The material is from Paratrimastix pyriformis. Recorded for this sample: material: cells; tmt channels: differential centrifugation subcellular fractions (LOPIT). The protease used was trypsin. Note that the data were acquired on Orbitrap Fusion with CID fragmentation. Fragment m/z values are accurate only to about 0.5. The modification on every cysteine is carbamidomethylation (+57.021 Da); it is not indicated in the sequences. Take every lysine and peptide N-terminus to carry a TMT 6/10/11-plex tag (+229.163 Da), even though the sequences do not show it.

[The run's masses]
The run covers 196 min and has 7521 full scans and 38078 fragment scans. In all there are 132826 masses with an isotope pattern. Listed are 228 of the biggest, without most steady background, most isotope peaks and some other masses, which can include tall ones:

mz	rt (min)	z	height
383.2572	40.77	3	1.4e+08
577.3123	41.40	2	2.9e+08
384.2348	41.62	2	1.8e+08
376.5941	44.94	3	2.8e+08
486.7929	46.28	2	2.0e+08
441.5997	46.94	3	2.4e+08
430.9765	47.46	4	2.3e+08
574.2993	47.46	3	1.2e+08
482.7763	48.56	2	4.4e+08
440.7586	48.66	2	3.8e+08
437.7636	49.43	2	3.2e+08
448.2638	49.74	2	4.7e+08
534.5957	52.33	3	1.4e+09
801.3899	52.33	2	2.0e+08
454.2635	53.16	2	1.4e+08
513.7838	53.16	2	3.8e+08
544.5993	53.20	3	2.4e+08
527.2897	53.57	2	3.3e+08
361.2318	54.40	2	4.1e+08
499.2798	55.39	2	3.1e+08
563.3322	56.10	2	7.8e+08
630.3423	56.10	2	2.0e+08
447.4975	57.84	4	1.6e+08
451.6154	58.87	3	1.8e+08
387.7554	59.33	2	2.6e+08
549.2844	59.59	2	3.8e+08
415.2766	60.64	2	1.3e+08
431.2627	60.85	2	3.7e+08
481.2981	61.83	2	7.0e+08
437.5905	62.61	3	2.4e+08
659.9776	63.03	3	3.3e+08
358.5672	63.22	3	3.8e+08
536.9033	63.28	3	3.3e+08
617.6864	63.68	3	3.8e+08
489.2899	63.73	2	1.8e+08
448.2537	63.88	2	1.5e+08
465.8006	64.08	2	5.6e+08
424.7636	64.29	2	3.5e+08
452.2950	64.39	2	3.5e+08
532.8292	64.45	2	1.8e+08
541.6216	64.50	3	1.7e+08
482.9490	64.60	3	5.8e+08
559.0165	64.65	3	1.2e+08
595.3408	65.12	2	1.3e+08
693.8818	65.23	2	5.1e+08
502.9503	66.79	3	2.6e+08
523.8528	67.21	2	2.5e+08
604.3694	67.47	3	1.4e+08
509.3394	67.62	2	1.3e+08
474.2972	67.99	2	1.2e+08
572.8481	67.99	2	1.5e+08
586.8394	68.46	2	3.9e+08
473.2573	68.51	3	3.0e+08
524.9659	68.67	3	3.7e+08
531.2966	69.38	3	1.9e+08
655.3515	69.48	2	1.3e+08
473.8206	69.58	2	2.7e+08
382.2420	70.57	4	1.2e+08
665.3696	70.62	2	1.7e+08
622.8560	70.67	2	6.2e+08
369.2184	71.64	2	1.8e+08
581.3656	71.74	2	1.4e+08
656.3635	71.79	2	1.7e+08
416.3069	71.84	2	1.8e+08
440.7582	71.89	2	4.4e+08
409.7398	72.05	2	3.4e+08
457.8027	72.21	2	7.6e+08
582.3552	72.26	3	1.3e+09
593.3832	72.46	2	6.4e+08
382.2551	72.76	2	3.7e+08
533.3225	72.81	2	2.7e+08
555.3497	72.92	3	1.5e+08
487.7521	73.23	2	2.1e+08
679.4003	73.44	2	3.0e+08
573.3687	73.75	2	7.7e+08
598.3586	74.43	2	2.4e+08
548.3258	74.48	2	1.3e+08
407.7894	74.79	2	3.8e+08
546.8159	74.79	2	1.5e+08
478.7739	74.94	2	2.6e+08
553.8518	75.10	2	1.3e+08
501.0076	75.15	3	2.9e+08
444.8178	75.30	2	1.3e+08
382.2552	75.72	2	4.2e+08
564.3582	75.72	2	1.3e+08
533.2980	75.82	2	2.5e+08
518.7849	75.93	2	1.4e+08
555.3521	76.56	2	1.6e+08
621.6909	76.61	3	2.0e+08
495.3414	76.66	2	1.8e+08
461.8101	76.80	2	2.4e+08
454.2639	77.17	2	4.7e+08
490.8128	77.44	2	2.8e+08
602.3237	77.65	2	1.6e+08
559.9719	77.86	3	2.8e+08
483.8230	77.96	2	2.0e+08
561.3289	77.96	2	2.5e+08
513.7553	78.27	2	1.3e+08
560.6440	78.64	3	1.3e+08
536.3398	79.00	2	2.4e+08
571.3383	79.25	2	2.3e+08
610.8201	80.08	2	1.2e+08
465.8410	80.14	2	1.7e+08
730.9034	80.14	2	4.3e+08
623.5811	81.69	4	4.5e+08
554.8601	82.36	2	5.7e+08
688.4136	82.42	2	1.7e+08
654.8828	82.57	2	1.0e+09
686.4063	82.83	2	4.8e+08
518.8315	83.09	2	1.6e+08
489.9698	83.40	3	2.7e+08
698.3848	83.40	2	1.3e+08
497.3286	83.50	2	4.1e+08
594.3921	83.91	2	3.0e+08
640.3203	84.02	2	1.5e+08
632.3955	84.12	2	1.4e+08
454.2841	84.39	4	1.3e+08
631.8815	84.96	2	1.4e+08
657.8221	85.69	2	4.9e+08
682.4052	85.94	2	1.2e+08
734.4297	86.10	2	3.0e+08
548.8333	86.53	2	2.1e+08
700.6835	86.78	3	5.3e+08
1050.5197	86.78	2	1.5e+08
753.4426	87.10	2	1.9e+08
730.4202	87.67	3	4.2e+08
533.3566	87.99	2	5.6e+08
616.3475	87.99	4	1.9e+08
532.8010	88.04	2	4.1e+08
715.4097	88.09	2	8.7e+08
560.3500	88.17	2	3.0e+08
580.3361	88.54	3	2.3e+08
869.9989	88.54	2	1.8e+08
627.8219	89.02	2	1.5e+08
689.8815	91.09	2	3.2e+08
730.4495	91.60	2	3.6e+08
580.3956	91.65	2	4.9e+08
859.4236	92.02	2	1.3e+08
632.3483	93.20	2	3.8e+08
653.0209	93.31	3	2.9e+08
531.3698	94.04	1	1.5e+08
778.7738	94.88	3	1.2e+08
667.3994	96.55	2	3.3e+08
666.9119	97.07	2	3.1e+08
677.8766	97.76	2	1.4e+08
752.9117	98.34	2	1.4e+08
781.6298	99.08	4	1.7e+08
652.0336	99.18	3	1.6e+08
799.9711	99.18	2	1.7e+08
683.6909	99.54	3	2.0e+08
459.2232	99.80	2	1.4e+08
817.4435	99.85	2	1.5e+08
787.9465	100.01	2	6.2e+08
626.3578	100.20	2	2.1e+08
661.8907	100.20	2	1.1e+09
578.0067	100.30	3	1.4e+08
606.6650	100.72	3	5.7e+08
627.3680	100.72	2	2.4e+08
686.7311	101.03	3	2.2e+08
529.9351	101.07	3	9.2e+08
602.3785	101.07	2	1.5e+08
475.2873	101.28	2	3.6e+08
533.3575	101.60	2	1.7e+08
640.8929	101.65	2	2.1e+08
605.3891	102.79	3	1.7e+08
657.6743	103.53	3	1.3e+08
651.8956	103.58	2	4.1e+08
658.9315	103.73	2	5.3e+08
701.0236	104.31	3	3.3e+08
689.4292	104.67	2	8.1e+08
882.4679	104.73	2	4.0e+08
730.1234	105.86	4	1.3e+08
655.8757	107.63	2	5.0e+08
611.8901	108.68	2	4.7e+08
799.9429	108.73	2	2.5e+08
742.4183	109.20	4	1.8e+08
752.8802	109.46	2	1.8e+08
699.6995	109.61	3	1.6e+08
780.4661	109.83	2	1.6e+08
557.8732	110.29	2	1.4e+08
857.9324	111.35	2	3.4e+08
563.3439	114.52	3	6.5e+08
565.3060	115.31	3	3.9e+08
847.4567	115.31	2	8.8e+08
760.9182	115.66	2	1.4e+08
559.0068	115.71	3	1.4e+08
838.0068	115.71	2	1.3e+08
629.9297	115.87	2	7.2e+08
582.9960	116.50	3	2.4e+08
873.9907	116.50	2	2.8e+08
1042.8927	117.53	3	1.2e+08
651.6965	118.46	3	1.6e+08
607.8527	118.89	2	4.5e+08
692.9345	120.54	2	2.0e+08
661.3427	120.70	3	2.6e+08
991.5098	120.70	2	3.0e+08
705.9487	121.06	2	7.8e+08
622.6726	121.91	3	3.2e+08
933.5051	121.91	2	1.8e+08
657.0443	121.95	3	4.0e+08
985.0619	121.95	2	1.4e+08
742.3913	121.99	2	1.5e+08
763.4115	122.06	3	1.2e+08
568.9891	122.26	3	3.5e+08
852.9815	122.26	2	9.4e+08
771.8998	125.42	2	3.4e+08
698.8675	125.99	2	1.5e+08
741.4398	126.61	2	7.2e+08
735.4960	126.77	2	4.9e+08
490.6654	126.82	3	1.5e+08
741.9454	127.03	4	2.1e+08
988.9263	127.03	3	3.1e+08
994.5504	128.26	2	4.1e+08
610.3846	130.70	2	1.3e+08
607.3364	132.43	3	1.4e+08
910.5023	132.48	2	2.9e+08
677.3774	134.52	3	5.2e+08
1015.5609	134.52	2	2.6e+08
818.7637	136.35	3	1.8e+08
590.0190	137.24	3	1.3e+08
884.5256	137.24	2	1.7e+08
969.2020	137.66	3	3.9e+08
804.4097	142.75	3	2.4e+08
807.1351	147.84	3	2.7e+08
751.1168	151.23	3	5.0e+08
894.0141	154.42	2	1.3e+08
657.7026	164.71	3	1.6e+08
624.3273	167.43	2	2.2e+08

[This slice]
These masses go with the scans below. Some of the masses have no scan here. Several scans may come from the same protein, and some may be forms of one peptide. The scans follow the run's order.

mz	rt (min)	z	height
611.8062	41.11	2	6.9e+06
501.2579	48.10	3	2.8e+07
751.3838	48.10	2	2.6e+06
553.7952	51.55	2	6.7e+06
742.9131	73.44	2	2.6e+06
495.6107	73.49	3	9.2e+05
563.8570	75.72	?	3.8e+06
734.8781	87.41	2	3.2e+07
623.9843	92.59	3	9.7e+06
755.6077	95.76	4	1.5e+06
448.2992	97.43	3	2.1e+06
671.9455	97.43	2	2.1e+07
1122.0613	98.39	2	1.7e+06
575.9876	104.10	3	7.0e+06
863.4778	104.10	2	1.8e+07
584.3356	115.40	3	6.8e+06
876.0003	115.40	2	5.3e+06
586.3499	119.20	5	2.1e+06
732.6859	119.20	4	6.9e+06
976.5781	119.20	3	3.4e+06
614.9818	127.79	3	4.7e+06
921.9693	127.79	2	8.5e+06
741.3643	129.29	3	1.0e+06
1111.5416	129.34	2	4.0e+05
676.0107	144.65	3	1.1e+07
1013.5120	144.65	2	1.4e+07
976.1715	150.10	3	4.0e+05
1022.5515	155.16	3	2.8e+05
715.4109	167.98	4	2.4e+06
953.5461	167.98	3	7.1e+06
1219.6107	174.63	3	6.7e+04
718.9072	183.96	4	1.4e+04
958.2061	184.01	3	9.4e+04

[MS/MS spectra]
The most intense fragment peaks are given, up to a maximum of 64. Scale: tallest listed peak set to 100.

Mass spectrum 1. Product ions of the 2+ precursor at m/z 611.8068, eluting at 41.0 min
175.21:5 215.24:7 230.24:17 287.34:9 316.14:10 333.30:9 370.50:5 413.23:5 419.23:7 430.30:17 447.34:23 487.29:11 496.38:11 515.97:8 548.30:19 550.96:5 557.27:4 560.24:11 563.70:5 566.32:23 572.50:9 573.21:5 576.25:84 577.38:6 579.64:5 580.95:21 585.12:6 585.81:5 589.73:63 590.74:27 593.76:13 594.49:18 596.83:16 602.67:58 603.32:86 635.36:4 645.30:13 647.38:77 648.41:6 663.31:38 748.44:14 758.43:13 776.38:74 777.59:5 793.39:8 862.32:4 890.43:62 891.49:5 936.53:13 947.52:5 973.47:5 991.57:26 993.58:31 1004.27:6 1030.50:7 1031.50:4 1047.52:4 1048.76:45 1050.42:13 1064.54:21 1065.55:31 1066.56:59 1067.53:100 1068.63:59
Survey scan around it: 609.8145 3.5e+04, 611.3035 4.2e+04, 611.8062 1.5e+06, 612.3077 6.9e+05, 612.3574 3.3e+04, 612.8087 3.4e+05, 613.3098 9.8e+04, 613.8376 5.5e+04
ID: GCESLNTGR
Estimated probability: 0.99
Peak assignments: 175.21 is y1; 287.34 is b1; 316.14 is y3-NH3; 333.30 is y3; 419.23 is a2; 430.30 is y4-NH3 or b2-NH3; 447.34 is b2 or y4; 548.30 is a3; 560.24 is y5; 576.25 is b3; 577.38 is b3 iso1; 602.67 is precursor-H2O++; 635.36 is a4; 645.30 is b4-H2O; 647.38 is y6; 648.41 is y6 iso1; 663.31 is b4; 748.44 is a5; 758.43 is b5-H2O or y7-H2O; 776.38 is y7; 890.43 is b6; 891.49 is b6 iso1; 936.53 is y8; 973.47 is b7-H2O; 991.57 is b7; 1030.50 is b8-H2O

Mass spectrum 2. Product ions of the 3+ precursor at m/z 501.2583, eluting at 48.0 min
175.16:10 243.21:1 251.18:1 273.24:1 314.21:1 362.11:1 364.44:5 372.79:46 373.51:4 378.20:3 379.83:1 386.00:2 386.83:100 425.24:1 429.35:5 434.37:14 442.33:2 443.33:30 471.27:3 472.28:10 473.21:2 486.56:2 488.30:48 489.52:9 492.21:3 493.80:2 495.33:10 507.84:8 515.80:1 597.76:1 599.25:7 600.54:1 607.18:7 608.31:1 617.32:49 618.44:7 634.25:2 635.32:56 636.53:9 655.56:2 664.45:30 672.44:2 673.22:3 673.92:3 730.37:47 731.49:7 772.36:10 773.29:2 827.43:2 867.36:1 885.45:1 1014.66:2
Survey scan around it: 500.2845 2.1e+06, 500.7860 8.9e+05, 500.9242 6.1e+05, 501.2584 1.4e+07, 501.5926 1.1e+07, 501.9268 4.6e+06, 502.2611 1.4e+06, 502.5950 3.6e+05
ID: GANYHIEPTDR
Estimated probability: 0.99
Peak assignments: 175.16 is y1; 386.83 is b5++; 434.37 is y7++ or b6-H2O++; 443.33 is b6++; 471.27 is y4-NH3; 472.28 is b3; 473.21 is b3 iso1; 488.30 is y4; 495.33 is precursor-H2O+++; 507.84 is b7++; 617.32 is y5; 618.44 is y5 iso1; 635.32 is b4; 655.56 is b10-H2O++; 664.45 is b10++; 730.37 is y6; 731.49 is y6 iso1; 772.36 is b5; 773.29 is b5 iso1; 885.45 is b6

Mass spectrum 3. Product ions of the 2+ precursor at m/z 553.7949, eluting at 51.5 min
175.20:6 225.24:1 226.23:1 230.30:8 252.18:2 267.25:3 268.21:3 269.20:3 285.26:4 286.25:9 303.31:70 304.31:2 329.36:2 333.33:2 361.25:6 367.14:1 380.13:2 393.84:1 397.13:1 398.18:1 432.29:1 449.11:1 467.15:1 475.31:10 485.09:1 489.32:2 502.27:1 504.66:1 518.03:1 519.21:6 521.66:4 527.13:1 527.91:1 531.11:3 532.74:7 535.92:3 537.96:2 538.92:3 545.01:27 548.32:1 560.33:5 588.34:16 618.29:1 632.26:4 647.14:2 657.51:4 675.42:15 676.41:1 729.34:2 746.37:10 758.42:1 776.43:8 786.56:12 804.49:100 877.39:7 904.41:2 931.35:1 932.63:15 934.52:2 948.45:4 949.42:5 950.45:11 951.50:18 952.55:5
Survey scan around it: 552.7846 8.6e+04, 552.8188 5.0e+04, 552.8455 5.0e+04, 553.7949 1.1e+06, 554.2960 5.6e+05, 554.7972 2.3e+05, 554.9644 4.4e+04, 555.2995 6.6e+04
ID: MNISEQR
Estimated probability: 0.99
Peak assignments: 175.20 is y1; 285.26 is y2-H2O; 286.25 is y2-NH3; 303.31 is y2; 333.33 is a1; 361.25 is b1; 432.29 is y3; 475.31 is b2; 519.21 is y4; 545.01 is precursor-H2O++; 560.33 is a3; 588.34 is b3; 657.51 is b4-H2O; 675.42 is b4; 676.41 is b4 iso1; 729.34 is y6-NH3; 746.37 is y6; 776.43 is a5; 786.56 is b5-H2O; 804.49 is b5; 932.63 is b6

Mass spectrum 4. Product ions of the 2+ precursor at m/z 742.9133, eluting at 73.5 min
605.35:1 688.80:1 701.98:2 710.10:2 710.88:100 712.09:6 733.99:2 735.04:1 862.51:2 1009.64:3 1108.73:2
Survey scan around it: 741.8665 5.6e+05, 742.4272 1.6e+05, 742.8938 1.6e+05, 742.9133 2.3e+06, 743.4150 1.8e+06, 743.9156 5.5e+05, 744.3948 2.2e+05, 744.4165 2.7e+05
ID: M(+15.99)VFGAETQK
Estimated probability: 0.90
Peak assignments: 733.99 is precursor-H2O++; 1009.64 is y7

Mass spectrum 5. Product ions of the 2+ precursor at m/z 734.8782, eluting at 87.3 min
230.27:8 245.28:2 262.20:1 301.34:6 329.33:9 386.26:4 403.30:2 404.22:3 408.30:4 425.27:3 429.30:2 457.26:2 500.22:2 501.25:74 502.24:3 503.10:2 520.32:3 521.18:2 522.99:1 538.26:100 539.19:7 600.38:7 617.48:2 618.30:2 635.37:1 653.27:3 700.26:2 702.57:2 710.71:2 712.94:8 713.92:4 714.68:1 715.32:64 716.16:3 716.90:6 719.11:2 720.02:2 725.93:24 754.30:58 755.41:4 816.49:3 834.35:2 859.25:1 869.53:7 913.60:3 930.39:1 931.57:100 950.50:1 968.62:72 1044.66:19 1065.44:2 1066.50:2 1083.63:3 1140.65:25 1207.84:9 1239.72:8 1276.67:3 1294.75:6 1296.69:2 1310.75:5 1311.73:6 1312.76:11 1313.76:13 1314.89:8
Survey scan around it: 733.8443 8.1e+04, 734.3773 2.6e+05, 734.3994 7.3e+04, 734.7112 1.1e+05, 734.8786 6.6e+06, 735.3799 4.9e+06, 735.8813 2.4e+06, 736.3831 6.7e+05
ID: VGDVDTDLYSR
Estimated probability: 0.99
Peak assignments: 301.34 is a1; 329.33 is b1; 386.26 is b2; 408.30 is y3-NH3; 425.27 is y3; 501.25 is b3; 502.24 is b3 iso1; 520.32 is y4-H2O; 538.26 is y4; 539.19 is y4 iso1; 600.38 is b4; 715.32 is b5; 716.16 is b5 iso1; 725.93 is precursor-H2O++; 754.30 is y6; 755.41 is y6 iso1; 816.49 is b6; 869.53 is y7; 913.60 is b7-H2O; 931.57 is b7; 968.62 is y8; 1044.66 is b8; 1065.44 is y9-H2O; 1083.63 is y9; 1140.65 is y10; 1207.84 is b9; 1276.67 is b10-H2O; 1294.75 is b10

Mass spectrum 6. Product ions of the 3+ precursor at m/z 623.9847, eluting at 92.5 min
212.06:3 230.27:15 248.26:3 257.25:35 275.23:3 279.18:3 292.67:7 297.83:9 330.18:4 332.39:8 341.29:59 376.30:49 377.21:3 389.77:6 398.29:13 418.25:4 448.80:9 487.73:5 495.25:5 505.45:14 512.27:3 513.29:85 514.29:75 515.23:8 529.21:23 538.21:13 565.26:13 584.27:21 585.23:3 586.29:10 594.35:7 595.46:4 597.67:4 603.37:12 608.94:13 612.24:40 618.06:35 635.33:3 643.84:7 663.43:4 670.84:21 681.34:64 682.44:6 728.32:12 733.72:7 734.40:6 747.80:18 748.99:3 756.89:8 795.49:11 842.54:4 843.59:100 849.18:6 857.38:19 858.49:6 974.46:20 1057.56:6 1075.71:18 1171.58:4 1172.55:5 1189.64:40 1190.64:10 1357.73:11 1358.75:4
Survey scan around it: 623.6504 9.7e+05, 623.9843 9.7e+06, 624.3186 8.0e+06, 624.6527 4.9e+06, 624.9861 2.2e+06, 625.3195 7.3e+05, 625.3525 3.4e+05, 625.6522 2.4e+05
ID: GMFYDMTNPAHK
Estimated probability: 0.99
Peak assignments: 257.25 is y2++; 292.67 is y3++; 341.29 is y4++; 376.30 is y1; 377.21 is y1 iso1; 398.29 is y5++; 418.25 is b2; 448.80 is y6++; 487.73 is b6++; 495.25 is y2-H2O; 505.45 is y7-H2O++; 513.29 is y2; 529.21 is b7-H2O++; 538.21 is b7++; 565.26 is b3; 584.27 is y3; 585.23 is y3 iso1; 586.29 is b8-H2O++; 618.06 is precursor-H2O+++; 643.84 is b9++; 663.43 is y4-H2O; 681.34 is y4; 682.44 is y4 iso1; 728.32 is b4; 747.80 is b11++; 795.49 is y5; 843.59 is b5; 974.46 is b6; 1075.71 is b7; 1171.58 is b8-H2O; 1172.55 is b8-NH3; 1189.64 is b8; 1190.64 is b8 iso1; 1357.73 is b10; 1358.75 is b10 iso1

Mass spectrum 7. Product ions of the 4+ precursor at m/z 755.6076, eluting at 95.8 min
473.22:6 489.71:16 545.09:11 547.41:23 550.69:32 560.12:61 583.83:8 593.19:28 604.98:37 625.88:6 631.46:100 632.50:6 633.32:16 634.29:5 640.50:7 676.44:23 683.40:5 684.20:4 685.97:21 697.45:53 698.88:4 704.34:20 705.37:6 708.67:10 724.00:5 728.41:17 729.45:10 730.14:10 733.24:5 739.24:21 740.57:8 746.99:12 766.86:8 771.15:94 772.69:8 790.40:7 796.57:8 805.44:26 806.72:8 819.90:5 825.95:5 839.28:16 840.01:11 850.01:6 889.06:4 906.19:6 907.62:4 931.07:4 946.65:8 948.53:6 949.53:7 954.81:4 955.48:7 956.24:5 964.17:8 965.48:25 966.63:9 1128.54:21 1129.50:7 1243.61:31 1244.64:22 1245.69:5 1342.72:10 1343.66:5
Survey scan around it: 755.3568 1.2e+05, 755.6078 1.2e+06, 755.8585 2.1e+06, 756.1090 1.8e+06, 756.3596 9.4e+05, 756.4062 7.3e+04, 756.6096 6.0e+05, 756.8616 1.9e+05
ID: FEKDDDANFHVDYCTACANLR
Estimated probability: 0.99
Peak assignments: 473.22 is y4; 489.71 is b4++; 547.41 is b5++; 560.12 is b10+++; 593.19 is b11+++; 604.98 is b6++ or y15+++; 631.46 is b12+++; 633.32 is y5; 634.29 is y5 iso1; 640.50 is b7++; 685.97 is b13+++; 697.45 is b8++; 704.34 is y6; 705.37 is y6 iso1; 739.24 is b14+++; 740.57 is y12++; 771.15 is b9++; 805.44 is y7; 889.06 is b11++; 946.65 is b12++; 964.17 is y16++; 965.48 is y8; 966.63 is y8 iso1; 1128.54 is y9; 1129.50 is y9 iso1; 1243.61 is y10; 1244.64 is y10 iso1; 1342.72 is y11; 1343.66 is y11 iso1

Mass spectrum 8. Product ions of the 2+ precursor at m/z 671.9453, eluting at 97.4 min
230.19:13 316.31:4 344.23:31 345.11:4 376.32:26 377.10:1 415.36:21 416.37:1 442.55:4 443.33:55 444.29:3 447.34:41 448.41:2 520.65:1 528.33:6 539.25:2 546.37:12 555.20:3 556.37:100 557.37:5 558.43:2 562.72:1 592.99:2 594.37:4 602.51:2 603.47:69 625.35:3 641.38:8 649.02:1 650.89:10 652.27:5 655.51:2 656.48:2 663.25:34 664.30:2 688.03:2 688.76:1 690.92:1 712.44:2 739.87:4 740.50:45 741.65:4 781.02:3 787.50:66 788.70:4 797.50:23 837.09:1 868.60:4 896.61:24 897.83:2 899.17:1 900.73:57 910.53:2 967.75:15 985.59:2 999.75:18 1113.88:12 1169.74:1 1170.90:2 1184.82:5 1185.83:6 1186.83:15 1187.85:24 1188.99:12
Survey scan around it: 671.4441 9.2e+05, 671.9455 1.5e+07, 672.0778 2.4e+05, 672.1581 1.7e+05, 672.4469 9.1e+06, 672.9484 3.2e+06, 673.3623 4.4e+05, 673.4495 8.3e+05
ID: NVILAGVAK
Estimated probability: 0.99
Peak assignments: 316.31 is a1; 344.23 is b1; 376.32 is y1; 415.36 is a2; 443.33 is b2; 444.29 is b2 iso1; 447.34 is y2; 448.41 is y2 iso1; 539.25 is b3-NH3; 546.37 is y3; 556.37 is b3; 557.37 is b3 iso1; 603.47 is y4; 641.38 is a4; 663.25 is precursor-H2O++; 740.50 is b5; 741.65 is b5 iso1; 787.50 is y6; 797.50 is b6; 868.60 is a7; 896.61 is b7; 900.73 is y7; 967.75 is b8; 999.75 is y8

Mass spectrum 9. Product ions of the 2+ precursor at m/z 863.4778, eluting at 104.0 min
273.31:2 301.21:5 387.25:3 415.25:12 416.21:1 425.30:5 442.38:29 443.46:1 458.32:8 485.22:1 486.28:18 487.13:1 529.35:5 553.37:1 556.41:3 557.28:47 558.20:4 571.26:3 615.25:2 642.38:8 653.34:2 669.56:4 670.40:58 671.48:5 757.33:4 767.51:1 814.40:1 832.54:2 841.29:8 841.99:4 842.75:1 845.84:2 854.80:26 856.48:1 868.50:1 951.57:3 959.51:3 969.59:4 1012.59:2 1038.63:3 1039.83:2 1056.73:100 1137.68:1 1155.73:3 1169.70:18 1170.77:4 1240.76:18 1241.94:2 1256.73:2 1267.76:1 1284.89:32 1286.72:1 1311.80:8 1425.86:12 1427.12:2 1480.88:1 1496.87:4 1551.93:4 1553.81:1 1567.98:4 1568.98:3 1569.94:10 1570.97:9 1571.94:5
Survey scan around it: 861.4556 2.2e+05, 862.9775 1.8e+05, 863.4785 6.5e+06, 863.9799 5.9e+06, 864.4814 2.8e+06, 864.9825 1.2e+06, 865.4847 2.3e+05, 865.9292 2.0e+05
ID: ANAALPTTWEPVAR
Estimated probability: 0.99
Peak assignments: 301.21 is b1; 387.25 is a2; 415.25 is b2; 416.21 is b2 iso1; 425.30 is y4-NH3; 442.38 is y4; 443.46 is y4 iso1; 458.32 is a3; 486.28 is b3; 487.13 is b3 iso1; 529.35 is a4; 557.28 is b4; 558.20 is b4 iso1; 571.26 is y5; 642.38 is a5; 670.40 is b5; 671.48 is b5 iso1; 757.33 is y6; 841.29 is y7-NH3; 854.80 is precursor-H2O++; 951.57 is b8-H2O; 959.51 is y8; 969.59 is b8; 1038.63 is y9-H2O; 1039.83 is y9-H2O iso1; 1056.73 is y9; 1155.73 is b9; 1169.70 is y10; 1170.77 is y10 iso1; 1240.76 is y11; 1241.94 is y11 iso1; 1284.89 is b10; 1311.80 is y12; 1425.86 is y13; 1480.88 is b12; 1551.93 is b13

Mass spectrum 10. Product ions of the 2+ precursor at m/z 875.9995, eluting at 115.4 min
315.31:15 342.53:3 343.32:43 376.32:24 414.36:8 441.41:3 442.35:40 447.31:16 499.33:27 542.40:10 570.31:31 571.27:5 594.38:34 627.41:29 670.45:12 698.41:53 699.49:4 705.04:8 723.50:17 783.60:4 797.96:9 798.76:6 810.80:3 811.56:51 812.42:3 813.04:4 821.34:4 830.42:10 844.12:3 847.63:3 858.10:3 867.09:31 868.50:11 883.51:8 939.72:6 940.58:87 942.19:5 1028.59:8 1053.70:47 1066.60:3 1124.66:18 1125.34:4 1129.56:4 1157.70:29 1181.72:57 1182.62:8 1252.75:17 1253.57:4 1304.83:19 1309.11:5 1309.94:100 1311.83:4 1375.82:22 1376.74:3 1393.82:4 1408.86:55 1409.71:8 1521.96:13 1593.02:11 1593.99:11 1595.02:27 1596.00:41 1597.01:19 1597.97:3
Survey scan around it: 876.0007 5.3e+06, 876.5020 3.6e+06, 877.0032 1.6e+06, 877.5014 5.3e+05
ID: LVGAGALGCEFAK
Estimated probability: 0.99
Peak assignments: 315.31 is a1; 343.32 is b1; 376.32 is y1; 414.36 is a2; 442.35 is b2; 447.31 is y2; 499.33 is b3; 542.40 is a4; 570.31 is b4; 571.27 is b4 iso1; 594.38 is y3; 627.41 is b5; 670.45 is a6; 698.41 is b6; 699.49 is b6 iso1; 705.04 is y12++; 723.50 is y4; 783.60 is a7; 811.56 is b7; 812.42 is b7 iso1; 867.09 is precursor-H2O++; 868.50 is b8; 883.51 is y5; 940.58 is y6; 1028.59 is b9; 1053.70 is y7; 1124.66 is y8; 1157.70 is b10; 1181.72 is y9; 1182.62 is y9 iso1; 1252.75 is y10; 1253.57 is y10 iso1; 1304.83 is b11; 1309.94 is y11; 1375.82 is b12; 1376.74 is b12 iso1; 1408.86 is y12; 1409.71 is y12 iso1

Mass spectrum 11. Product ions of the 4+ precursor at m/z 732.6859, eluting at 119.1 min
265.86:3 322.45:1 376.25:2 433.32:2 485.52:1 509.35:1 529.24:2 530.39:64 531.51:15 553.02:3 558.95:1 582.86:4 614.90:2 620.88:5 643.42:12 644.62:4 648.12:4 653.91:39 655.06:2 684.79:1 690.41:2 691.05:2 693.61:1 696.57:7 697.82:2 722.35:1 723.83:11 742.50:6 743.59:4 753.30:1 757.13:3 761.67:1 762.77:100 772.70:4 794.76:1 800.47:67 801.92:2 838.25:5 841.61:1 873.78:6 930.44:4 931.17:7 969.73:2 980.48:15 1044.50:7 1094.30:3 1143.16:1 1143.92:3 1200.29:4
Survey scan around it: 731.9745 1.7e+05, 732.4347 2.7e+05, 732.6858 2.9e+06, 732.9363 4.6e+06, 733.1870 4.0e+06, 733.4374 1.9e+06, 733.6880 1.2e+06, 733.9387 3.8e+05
ID: KPLLESGTTGTMANVQVVLPGK
Estimated probability: 0.99
Peak assignments: 265.86 is y3++; 530.39 is y3; 531.51 is y3 iso1; 643.42 is y4; 742.50 is y5; 772.70 is b11++; 838.25 is b12++; 873.78 is b13++; 930.44 is b14++; 980.48 is b15++

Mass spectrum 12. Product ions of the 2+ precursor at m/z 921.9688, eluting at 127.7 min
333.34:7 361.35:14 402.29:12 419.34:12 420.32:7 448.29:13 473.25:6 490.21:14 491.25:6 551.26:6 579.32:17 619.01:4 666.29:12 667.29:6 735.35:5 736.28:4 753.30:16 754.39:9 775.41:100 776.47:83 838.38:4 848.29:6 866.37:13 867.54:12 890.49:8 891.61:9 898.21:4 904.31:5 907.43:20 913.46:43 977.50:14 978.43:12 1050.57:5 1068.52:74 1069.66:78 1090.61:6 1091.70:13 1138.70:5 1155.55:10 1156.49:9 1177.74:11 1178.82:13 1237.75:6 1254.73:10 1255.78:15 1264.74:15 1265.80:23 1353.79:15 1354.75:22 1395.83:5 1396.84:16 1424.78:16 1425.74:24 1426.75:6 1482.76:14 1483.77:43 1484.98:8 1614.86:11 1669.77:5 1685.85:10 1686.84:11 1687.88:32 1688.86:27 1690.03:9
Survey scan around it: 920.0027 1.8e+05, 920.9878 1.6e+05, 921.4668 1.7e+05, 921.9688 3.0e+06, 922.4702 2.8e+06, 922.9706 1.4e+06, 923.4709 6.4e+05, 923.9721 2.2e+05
ID: MSMSSLSDSVVAPFR
Estimated probability: 0.99
Peak assignments: 333.34 is a1; 361.35 is b1; 402.29 is y3-NH3; 419.34 is y3; 448.29 is b2; 473.25 is y4-NH3; 490.21 is y4; 491.25 is y4 iso1; 551.26 is a3; 579.32 is b3; 666.29 is b4; 667.29 is b4 iso1; 735.35 is b5-H2O; 753.30 is b5; 754.39 is b5 iso1; 775.41 is y7; 838.38 is a6; 848.29 is b6-H2O; 866.37 is b6; 890.49 is y8; 913.46 is precursor-H2O++; 977.50 is y9; 1050.57 is b8-H2O; 1068.52 is b8; 1090.61 is y10; 1155.55 is b9; 1156.49 is b9 iso1; 1177.74 is y11; 1254.73 is b10; 1264.74 is y12; 1353.79 is b11; 1395.83 is y13; 1424.78 is b12; 1482.76 is y14

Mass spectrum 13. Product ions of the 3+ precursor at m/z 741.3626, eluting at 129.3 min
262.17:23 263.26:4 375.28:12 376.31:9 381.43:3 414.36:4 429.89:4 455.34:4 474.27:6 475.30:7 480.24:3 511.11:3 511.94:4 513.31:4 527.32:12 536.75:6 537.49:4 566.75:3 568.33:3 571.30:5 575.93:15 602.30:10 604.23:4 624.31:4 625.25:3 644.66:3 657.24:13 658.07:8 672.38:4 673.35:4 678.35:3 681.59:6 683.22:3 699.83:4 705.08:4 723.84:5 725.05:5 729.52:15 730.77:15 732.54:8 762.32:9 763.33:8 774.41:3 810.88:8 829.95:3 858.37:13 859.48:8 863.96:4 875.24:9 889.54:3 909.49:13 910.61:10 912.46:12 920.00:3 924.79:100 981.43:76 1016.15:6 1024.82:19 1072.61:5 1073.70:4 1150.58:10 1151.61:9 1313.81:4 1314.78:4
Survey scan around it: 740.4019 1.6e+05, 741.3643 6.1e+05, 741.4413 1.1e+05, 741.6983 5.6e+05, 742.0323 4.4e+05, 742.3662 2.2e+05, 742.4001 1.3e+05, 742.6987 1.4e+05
ID: INSQADYEYFCQVLSR
Estimated probability: 0.99
Peak assignments: 262.17 is y2; 375.28 is y3; 455.34 is y7++; 474.27 is y4; 527.32 is b3-NH3; 536.75 is y8++; 566.75 is b8-H2O++; 575.93 is b8++; 602.30 is y5; 657.24 is b9++; 672.38 is b4; 762.32 is y6; 810.88 is b11++; 858.37 is b6; 859.48 is b6 iso1; 875.24 is b12++; 909.49 is y7; 924.79 is b13++; 981.43 is b14++; 1024.82 is b15++; 1072.61 is y8; 1073.70 is y8 iso1; 1150.58 is b8; 1151.61 is b8 iso1

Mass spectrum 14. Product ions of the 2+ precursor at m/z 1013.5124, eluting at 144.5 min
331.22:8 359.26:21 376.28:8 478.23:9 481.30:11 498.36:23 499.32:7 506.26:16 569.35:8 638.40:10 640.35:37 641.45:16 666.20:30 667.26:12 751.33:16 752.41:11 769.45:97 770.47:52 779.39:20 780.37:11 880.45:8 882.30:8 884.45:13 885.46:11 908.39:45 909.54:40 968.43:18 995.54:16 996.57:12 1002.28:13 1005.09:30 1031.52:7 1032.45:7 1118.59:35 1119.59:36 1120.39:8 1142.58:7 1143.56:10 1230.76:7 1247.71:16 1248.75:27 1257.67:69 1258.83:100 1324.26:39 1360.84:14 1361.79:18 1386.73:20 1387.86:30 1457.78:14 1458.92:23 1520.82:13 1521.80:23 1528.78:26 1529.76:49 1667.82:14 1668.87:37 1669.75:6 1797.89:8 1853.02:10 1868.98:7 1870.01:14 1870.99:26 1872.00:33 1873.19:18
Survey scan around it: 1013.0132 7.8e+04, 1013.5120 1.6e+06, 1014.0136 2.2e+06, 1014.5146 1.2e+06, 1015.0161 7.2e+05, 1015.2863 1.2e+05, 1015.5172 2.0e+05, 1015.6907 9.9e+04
ID: EFCLESFDEAAPLLR
Estimated probability: 0.99
Peak assignments: 331.22 is a1; 359.26 is b1; 376.28 is y7-H2O++; 478.23 is a2; 481.30 is y4-NH3; 498.36 is y4; 499.32 is y4 iso1; 506.26 is b2; 569.35 is y5; 638.40 is a3; 640.35 is y6; 641.45 is y6 iso1; 666.20 is b3; 667.26 is b3 iso1; 751.33 is a4; 769.45 is y7; 770.47 is y7 iso1; 779.39 is b4; 780.37 is b4 iso1; 880.45 is a5; 884.45 is y8; 908.39 is b5; 995.54 is b6; 996.57 is b6 iso1; 1031.52 is y9; 1118.59 is y10; 1142.58 is b7; 1230.76 is y11-NH3; 1247.71 is y11; 1257.67 is b8; 1360.84 is y12; 1386.73 is b9; 1457.78 is b10; 1520.82 is y13; 1528.78 is b11; 1667.82 is y14

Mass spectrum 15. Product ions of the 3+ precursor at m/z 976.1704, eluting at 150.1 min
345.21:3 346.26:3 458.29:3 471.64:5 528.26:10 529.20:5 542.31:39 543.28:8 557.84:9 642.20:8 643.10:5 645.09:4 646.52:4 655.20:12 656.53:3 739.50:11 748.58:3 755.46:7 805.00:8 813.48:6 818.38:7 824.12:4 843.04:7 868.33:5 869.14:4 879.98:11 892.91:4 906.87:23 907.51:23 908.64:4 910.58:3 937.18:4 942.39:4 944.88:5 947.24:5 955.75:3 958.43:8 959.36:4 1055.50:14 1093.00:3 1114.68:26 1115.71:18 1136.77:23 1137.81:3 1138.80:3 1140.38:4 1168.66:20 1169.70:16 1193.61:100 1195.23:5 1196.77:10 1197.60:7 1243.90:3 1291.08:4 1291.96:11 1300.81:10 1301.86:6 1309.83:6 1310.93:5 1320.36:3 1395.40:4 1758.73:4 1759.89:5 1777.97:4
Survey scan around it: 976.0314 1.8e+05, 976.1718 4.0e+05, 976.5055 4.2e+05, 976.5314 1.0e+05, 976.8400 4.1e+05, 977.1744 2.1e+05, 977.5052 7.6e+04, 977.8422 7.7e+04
ID: HFDIAEILPETMGEPAQYLPVGNR
Estimated probability: 0.99
Peak assignments: 346.26 is y3; 528.26 is b7++; 542.31 is y5; 543.28 is y5 iso1; 557.84 is y10++; 655.20 is y6; 739.50 is b11-H2O++; 748.58 is b11++; 805.00 is b12-H2O++; 813.48 is b5; 818.38 is y7; 879.98 is y16++; 906.87 is b14++; 942.39 is b6; 955.75 is b15++; 1055.50 is b7; 1093.00 is y20++; 1114.68 is y10; 1115.71 is y10 iso1; 1136.77 is b18++; 1168.66 is b8; 1169.70 is b8 iso1; 1291.08 is b21++; 1300.81 is y12; 1301.86 is y12 iso1; 1758.73 is y16; 1759.89 is y16 iso1

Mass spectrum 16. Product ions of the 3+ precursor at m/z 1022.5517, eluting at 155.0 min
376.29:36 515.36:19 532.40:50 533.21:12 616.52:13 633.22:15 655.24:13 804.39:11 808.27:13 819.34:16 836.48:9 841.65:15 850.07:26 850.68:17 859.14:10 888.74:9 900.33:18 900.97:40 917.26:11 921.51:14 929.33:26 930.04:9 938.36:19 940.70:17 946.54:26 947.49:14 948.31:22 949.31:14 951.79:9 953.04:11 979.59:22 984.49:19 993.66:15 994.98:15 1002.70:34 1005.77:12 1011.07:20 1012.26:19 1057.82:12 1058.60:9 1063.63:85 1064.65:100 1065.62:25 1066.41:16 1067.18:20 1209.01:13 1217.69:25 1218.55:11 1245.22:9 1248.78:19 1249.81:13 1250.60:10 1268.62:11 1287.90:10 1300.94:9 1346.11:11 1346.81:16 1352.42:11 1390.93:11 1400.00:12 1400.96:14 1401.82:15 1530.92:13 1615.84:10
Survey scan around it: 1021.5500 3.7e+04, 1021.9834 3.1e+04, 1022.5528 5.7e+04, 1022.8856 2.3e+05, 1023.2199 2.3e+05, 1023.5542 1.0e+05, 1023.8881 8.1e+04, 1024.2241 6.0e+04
ID: QLLTNFPADAVDTTTGQPFWTGVK
Estimated probability: 0.90
Peak assignments: 376.29 is y1; 515.36 is y3-NH3; 532.40 is y3; 533.21 is y3 iso1; 850.07 is b14-H2O++; 859.14 is b14++; 946.54 is b6; 947.49 is b6 iso1; 1063.63 is y7; 1248.78 is y9; 1249.81 is y9 iso1; 1615.84 is b13

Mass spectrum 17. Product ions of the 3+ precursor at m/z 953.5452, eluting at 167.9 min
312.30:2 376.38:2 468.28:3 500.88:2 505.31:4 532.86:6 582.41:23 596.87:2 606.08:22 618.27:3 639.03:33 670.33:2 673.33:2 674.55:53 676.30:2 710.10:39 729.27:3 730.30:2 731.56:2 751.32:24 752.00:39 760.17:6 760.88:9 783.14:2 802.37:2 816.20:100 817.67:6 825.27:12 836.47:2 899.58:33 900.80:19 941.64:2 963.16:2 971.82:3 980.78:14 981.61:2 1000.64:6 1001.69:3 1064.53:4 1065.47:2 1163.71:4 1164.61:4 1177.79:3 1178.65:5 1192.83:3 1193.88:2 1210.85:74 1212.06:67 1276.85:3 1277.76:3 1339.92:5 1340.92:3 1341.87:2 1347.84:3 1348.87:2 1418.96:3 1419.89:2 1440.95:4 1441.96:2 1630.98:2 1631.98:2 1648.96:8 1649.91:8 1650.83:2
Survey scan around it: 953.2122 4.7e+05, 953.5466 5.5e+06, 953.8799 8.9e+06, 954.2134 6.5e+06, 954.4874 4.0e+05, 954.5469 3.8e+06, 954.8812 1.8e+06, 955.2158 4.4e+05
ID: ELNSYVEVLAATEPLTPALIEK
Estimated probability: 0.99
Peak assignments: 376.38 is y1; 505.31 is y2; 532.86 is b7++; 582.41 is b8++; 606.08 is y9++; 639.03 is b9++; 674.55 is b10++; 710.10 is b11++; 731.56 is y4; 751.32 is b12-H2O++; 760.88 is b12++; 816.20 is b13-H2O++; 825.27 is b13++; 836.47 is b5; 899.58 is y6; 971.82 is b16-H2O++; 980.78 is b16++; 1000.64 is y7; 1001.69 is y7 iso1; 1064.53 is b7; 1065.47 is b7 iso1; 1163.71 is b8; 1164.61 is b8 iso1; 1177.79 is b20++; 1192.83 is y9-H2O; 1193.88 is y9-H2O iso1; 1210.85 is y9; 1276.85 is b9; 1339.92 is y10; 1340.92 is y10 iso1; 1347.84 is b10; 1348.87 is b10 iso1; 1418.96 is b11; 1419.89 is b11 iso1; 1440.95 is y11; 1441.96 is y11 iso1; 1648.96 is b13; 1649.91 is b13 iso1

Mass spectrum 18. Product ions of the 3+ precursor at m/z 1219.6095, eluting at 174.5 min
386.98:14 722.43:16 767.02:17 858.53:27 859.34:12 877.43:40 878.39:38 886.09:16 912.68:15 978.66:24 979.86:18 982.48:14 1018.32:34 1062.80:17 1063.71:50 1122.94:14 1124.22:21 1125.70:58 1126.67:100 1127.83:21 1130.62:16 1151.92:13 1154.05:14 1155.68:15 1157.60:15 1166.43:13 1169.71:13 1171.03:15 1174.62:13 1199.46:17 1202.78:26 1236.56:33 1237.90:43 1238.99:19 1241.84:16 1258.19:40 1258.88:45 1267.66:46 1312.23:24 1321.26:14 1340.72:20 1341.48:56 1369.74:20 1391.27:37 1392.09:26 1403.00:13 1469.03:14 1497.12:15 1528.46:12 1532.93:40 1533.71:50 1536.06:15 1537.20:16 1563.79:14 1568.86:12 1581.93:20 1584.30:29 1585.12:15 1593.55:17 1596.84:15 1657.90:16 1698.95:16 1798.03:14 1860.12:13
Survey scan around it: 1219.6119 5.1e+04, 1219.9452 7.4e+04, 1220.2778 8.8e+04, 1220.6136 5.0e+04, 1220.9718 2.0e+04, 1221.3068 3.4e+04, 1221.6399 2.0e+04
ID: TMTLSLSASDPAQPDDVDDETIFTPDVVVVLH
Estimated probability: 0.90
Peak assignments: 858.53 is b6-H2O; 859.34 is b6-H2O iso1; 877.43 is y8; 978.66 is y9; 1125.70 is y10; 1236.56 is b10; 1312.23 is y24++; 1469.03 is y13; 1497.12 is b26++; 1532.93 is b13; 1698.95 is y15; 1798.03 is y16; 1860.12 is b16

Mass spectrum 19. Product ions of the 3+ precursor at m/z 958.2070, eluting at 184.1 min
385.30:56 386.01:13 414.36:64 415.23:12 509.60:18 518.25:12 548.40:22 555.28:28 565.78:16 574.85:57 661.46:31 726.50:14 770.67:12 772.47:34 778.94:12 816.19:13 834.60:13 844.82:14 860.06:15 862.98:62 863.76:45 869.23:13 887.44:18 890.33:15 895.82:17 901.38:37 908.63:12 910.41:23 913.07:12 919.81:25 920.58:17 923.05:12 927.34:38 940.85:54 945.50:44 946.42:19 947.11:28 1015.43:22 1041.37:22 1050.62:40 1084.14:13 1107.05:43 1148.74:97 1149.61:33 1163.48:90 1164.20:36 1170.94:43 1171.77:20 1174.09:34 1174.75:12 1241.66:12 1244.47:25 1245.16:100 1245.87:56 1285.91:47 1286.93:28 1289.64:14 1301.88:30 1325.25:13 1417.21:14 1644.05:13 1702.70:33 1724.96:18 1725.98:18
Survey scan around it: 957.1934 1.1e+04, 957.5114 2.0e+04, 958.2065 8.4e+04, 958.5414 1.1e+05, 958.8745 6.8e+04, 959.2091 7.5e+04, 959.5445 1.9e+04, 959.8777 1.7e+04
ID: ALPPPQSDLPDGGLDPSVLLLYLPR
Estimated probability: 0.99
Peak assignments: 385.30 is y3; 414.36 is b2; 415.23 is b2 iso1; 548.40 is y4; 661.46 is y5; 862.98 is y16++; 887.44 is y7; 919.81 is y17++; 1041.37 is b19-H2O++; 1107.05 is b20++; 1148.74 is b9; 1149.61 is b9 iso1; 1163.48 is b21++; 1170.94 is y10; 1171.77 is y10 iso1; 1245.16 is b22++; 1245.87 is b10; 1285.91 is y11; 1724.96 is y16; 1725.98 is y16 iso1

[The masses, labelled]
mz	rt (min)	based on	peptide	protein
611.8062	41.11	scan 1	GCESLNTGR	Ubiquitin-activating enzyme E1 1 (A0ABQ8UWM5)
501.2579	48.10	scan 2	GANYHIEPTDR	Ubiquitin-activating enzyme E1 1 (A0ABQ8UWM5)
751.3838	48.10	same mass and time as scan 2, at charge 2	GANYHIEPTDR	Ubiquitin-activating enzyme E1 1 (A0ABQ8UWM5)
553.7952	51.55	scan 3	MNISEQR	Ubiquitin-activating enzyme E1 1 (A0ABQ8UWM5)
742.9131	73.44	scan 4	M(+15.99)VFGAETQK	Ubiquitin-activating enzyme E1 1 (A0ABQ8UWM5)
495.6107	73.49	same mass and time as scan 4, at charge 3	M(+15.99)VFGAETQK	Ubiquitin-activating enzyme E1 1 (A0ABQ8UWM5)
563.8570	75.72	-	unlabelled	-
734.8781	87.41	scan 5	VGDVDTDLYSR	Ubiquitin-activating enzyme E1 1 (A0ABQ8UWM5)
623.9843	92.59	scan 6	GMFYDMTNPAHK	Ubiquitin-activating enzyme E1 1 (A0ABQ8UWM5)
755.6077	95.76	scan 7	FEKDDDANFHVDYCTACANLR	Ubiquitin-activating enzyme E1 1 (A0ABQ8UWM5)
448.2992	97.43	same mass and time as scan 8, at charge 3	NVILAGVAK	Ubiquitin-activating enzyme E1 1 (A0ABQ8UWM5)
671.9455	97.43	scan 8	NVILAGVAK	Ubiquitin-activating enzyme E1 1 (A0ABQ8UWM5)
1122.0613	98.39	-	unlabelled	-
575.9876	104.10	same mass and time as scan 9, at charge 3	ANAALPTTWEPVAR	Ubiquitin-activating enzyme E1 1 (A0ABQ8UWM5)
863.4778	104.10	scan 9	ANAALPTTWEPVAR	Ubiquitin-activating enzyme E1 1 (A0ABQ8UWM5)
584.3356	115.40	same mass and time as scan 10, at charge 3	LVGAGALGCEFAK	Ubiquitin-activating enzyme E1 1 (A0ABQ8UWM5)
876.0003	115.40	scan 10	LVGAGALGCEFAK	Ubiquitin-activating enzyme E1 1 (A0ABQ8UWM5)
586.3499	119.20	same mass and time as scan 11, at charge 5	KPLLESGTTGTMANVQVVLPGK	Ubiquitin-activating enzyme E1 1 (A0ABQ8UWM5)
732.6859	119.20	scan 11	KPLLESGTTGTMANVQVVLPGK	Ubiquitin-activating enzyme E1 1 (A0ABQ8UWM5)
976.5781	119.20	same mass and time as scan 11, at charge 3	KPLLESGTTGTMANVQVVLPGK	Ubiquitin-activating enzyme E1 1 (A0ABQ8UWM5)
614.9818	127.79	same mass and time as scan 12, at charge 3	MSMSSLSDSVVAPFR	Ubiquitin-activating enzyme E1 1 (A0ABQ8UWM5)
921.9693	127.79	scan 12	MSMSSLSDSVVAPFR	Ubiquitin-activating enzyme E1 1 (A0ABQ8UWM5)
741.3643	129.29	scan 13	INSQADYEYFCQVLSR	Ubiquitin-activating enzyme E1 1 (A0ABQ8UWM5)
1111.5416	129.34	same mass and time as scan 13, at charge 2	INSQADYEYFCQVLSR	Ubiquitin-activating enzyme E1 1 (A0ABQ8UWM5)
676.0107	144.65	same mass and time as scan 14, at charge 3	EFCLESFDEAAPLLR	Ubiquitin-activating enzyme E1 1 (A0ABQ8UWM5)
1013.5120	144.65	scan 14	EFCLESFDEAAPLLR	Ubiquitin-activating enzyme E1 1 (A0ABQ8UWM5)
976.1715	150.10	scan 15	HFDIAEILPETMGEPAQYLPVGNR	Ubiquitin-activating enzyme E1 1 (A0ABQ8UWM5)
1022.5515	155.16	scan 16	QLLTNFPADAVDTTTGQPFWTGVK	Ubiquitin-activating enzyme E1 1 (A0ABQ8UWM5)
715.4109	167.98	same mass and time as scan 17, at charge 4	ELNSYVEVLAATEPLTPALIEK	Ubiquitin-activating enzyme E1 1 (A0ABQ8UWM5)
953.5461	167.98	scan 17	ELNSYVEVLAATEPLTPALIEK	Ubiquitin-activating enzyme E1 1 (A0ABQ8UWM5)
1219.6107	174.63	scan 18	TMTLSLSASDPAQPDDVDDETIFTPDVVVVLH	Ubiquitin-activating enzyme E1 1 (A0ABQ8UWM5)
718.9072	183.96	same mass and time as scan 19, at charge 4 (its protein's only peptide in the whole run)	ALPPPQSDLPDGGLDPSVLLLYLPR	DENN domain-containing protein 2 (A0ABQ8UEQ6) (rests on one peptide)
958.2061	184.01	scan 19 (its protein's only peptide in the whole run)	ALPPPQSDLPDGGLDPSVLLLYLPR	DENN domain-containing protein 2 (A0ABQ8UEQ6) (rests on one peptide)

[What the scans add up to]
- Scans 1, 2, 3, 4, 5, 6, 7, 8, 9, 10, 11, 12, 13, 14, 15, 16, 17 and 18: 18 peptides of Ubiquitin-activating enzyme E1 1 (PAPYR_214, A0ABQ8UWM5). These scans cover residues 12-22, 55-63, 104-125, 232-240, 289-303, 374-402, 442-465, 471-479, 488-500, 610-631, 704-710, 748-771, 808-823, 883-914, 1054-1065 and 1088-1119 of its 1119 residues.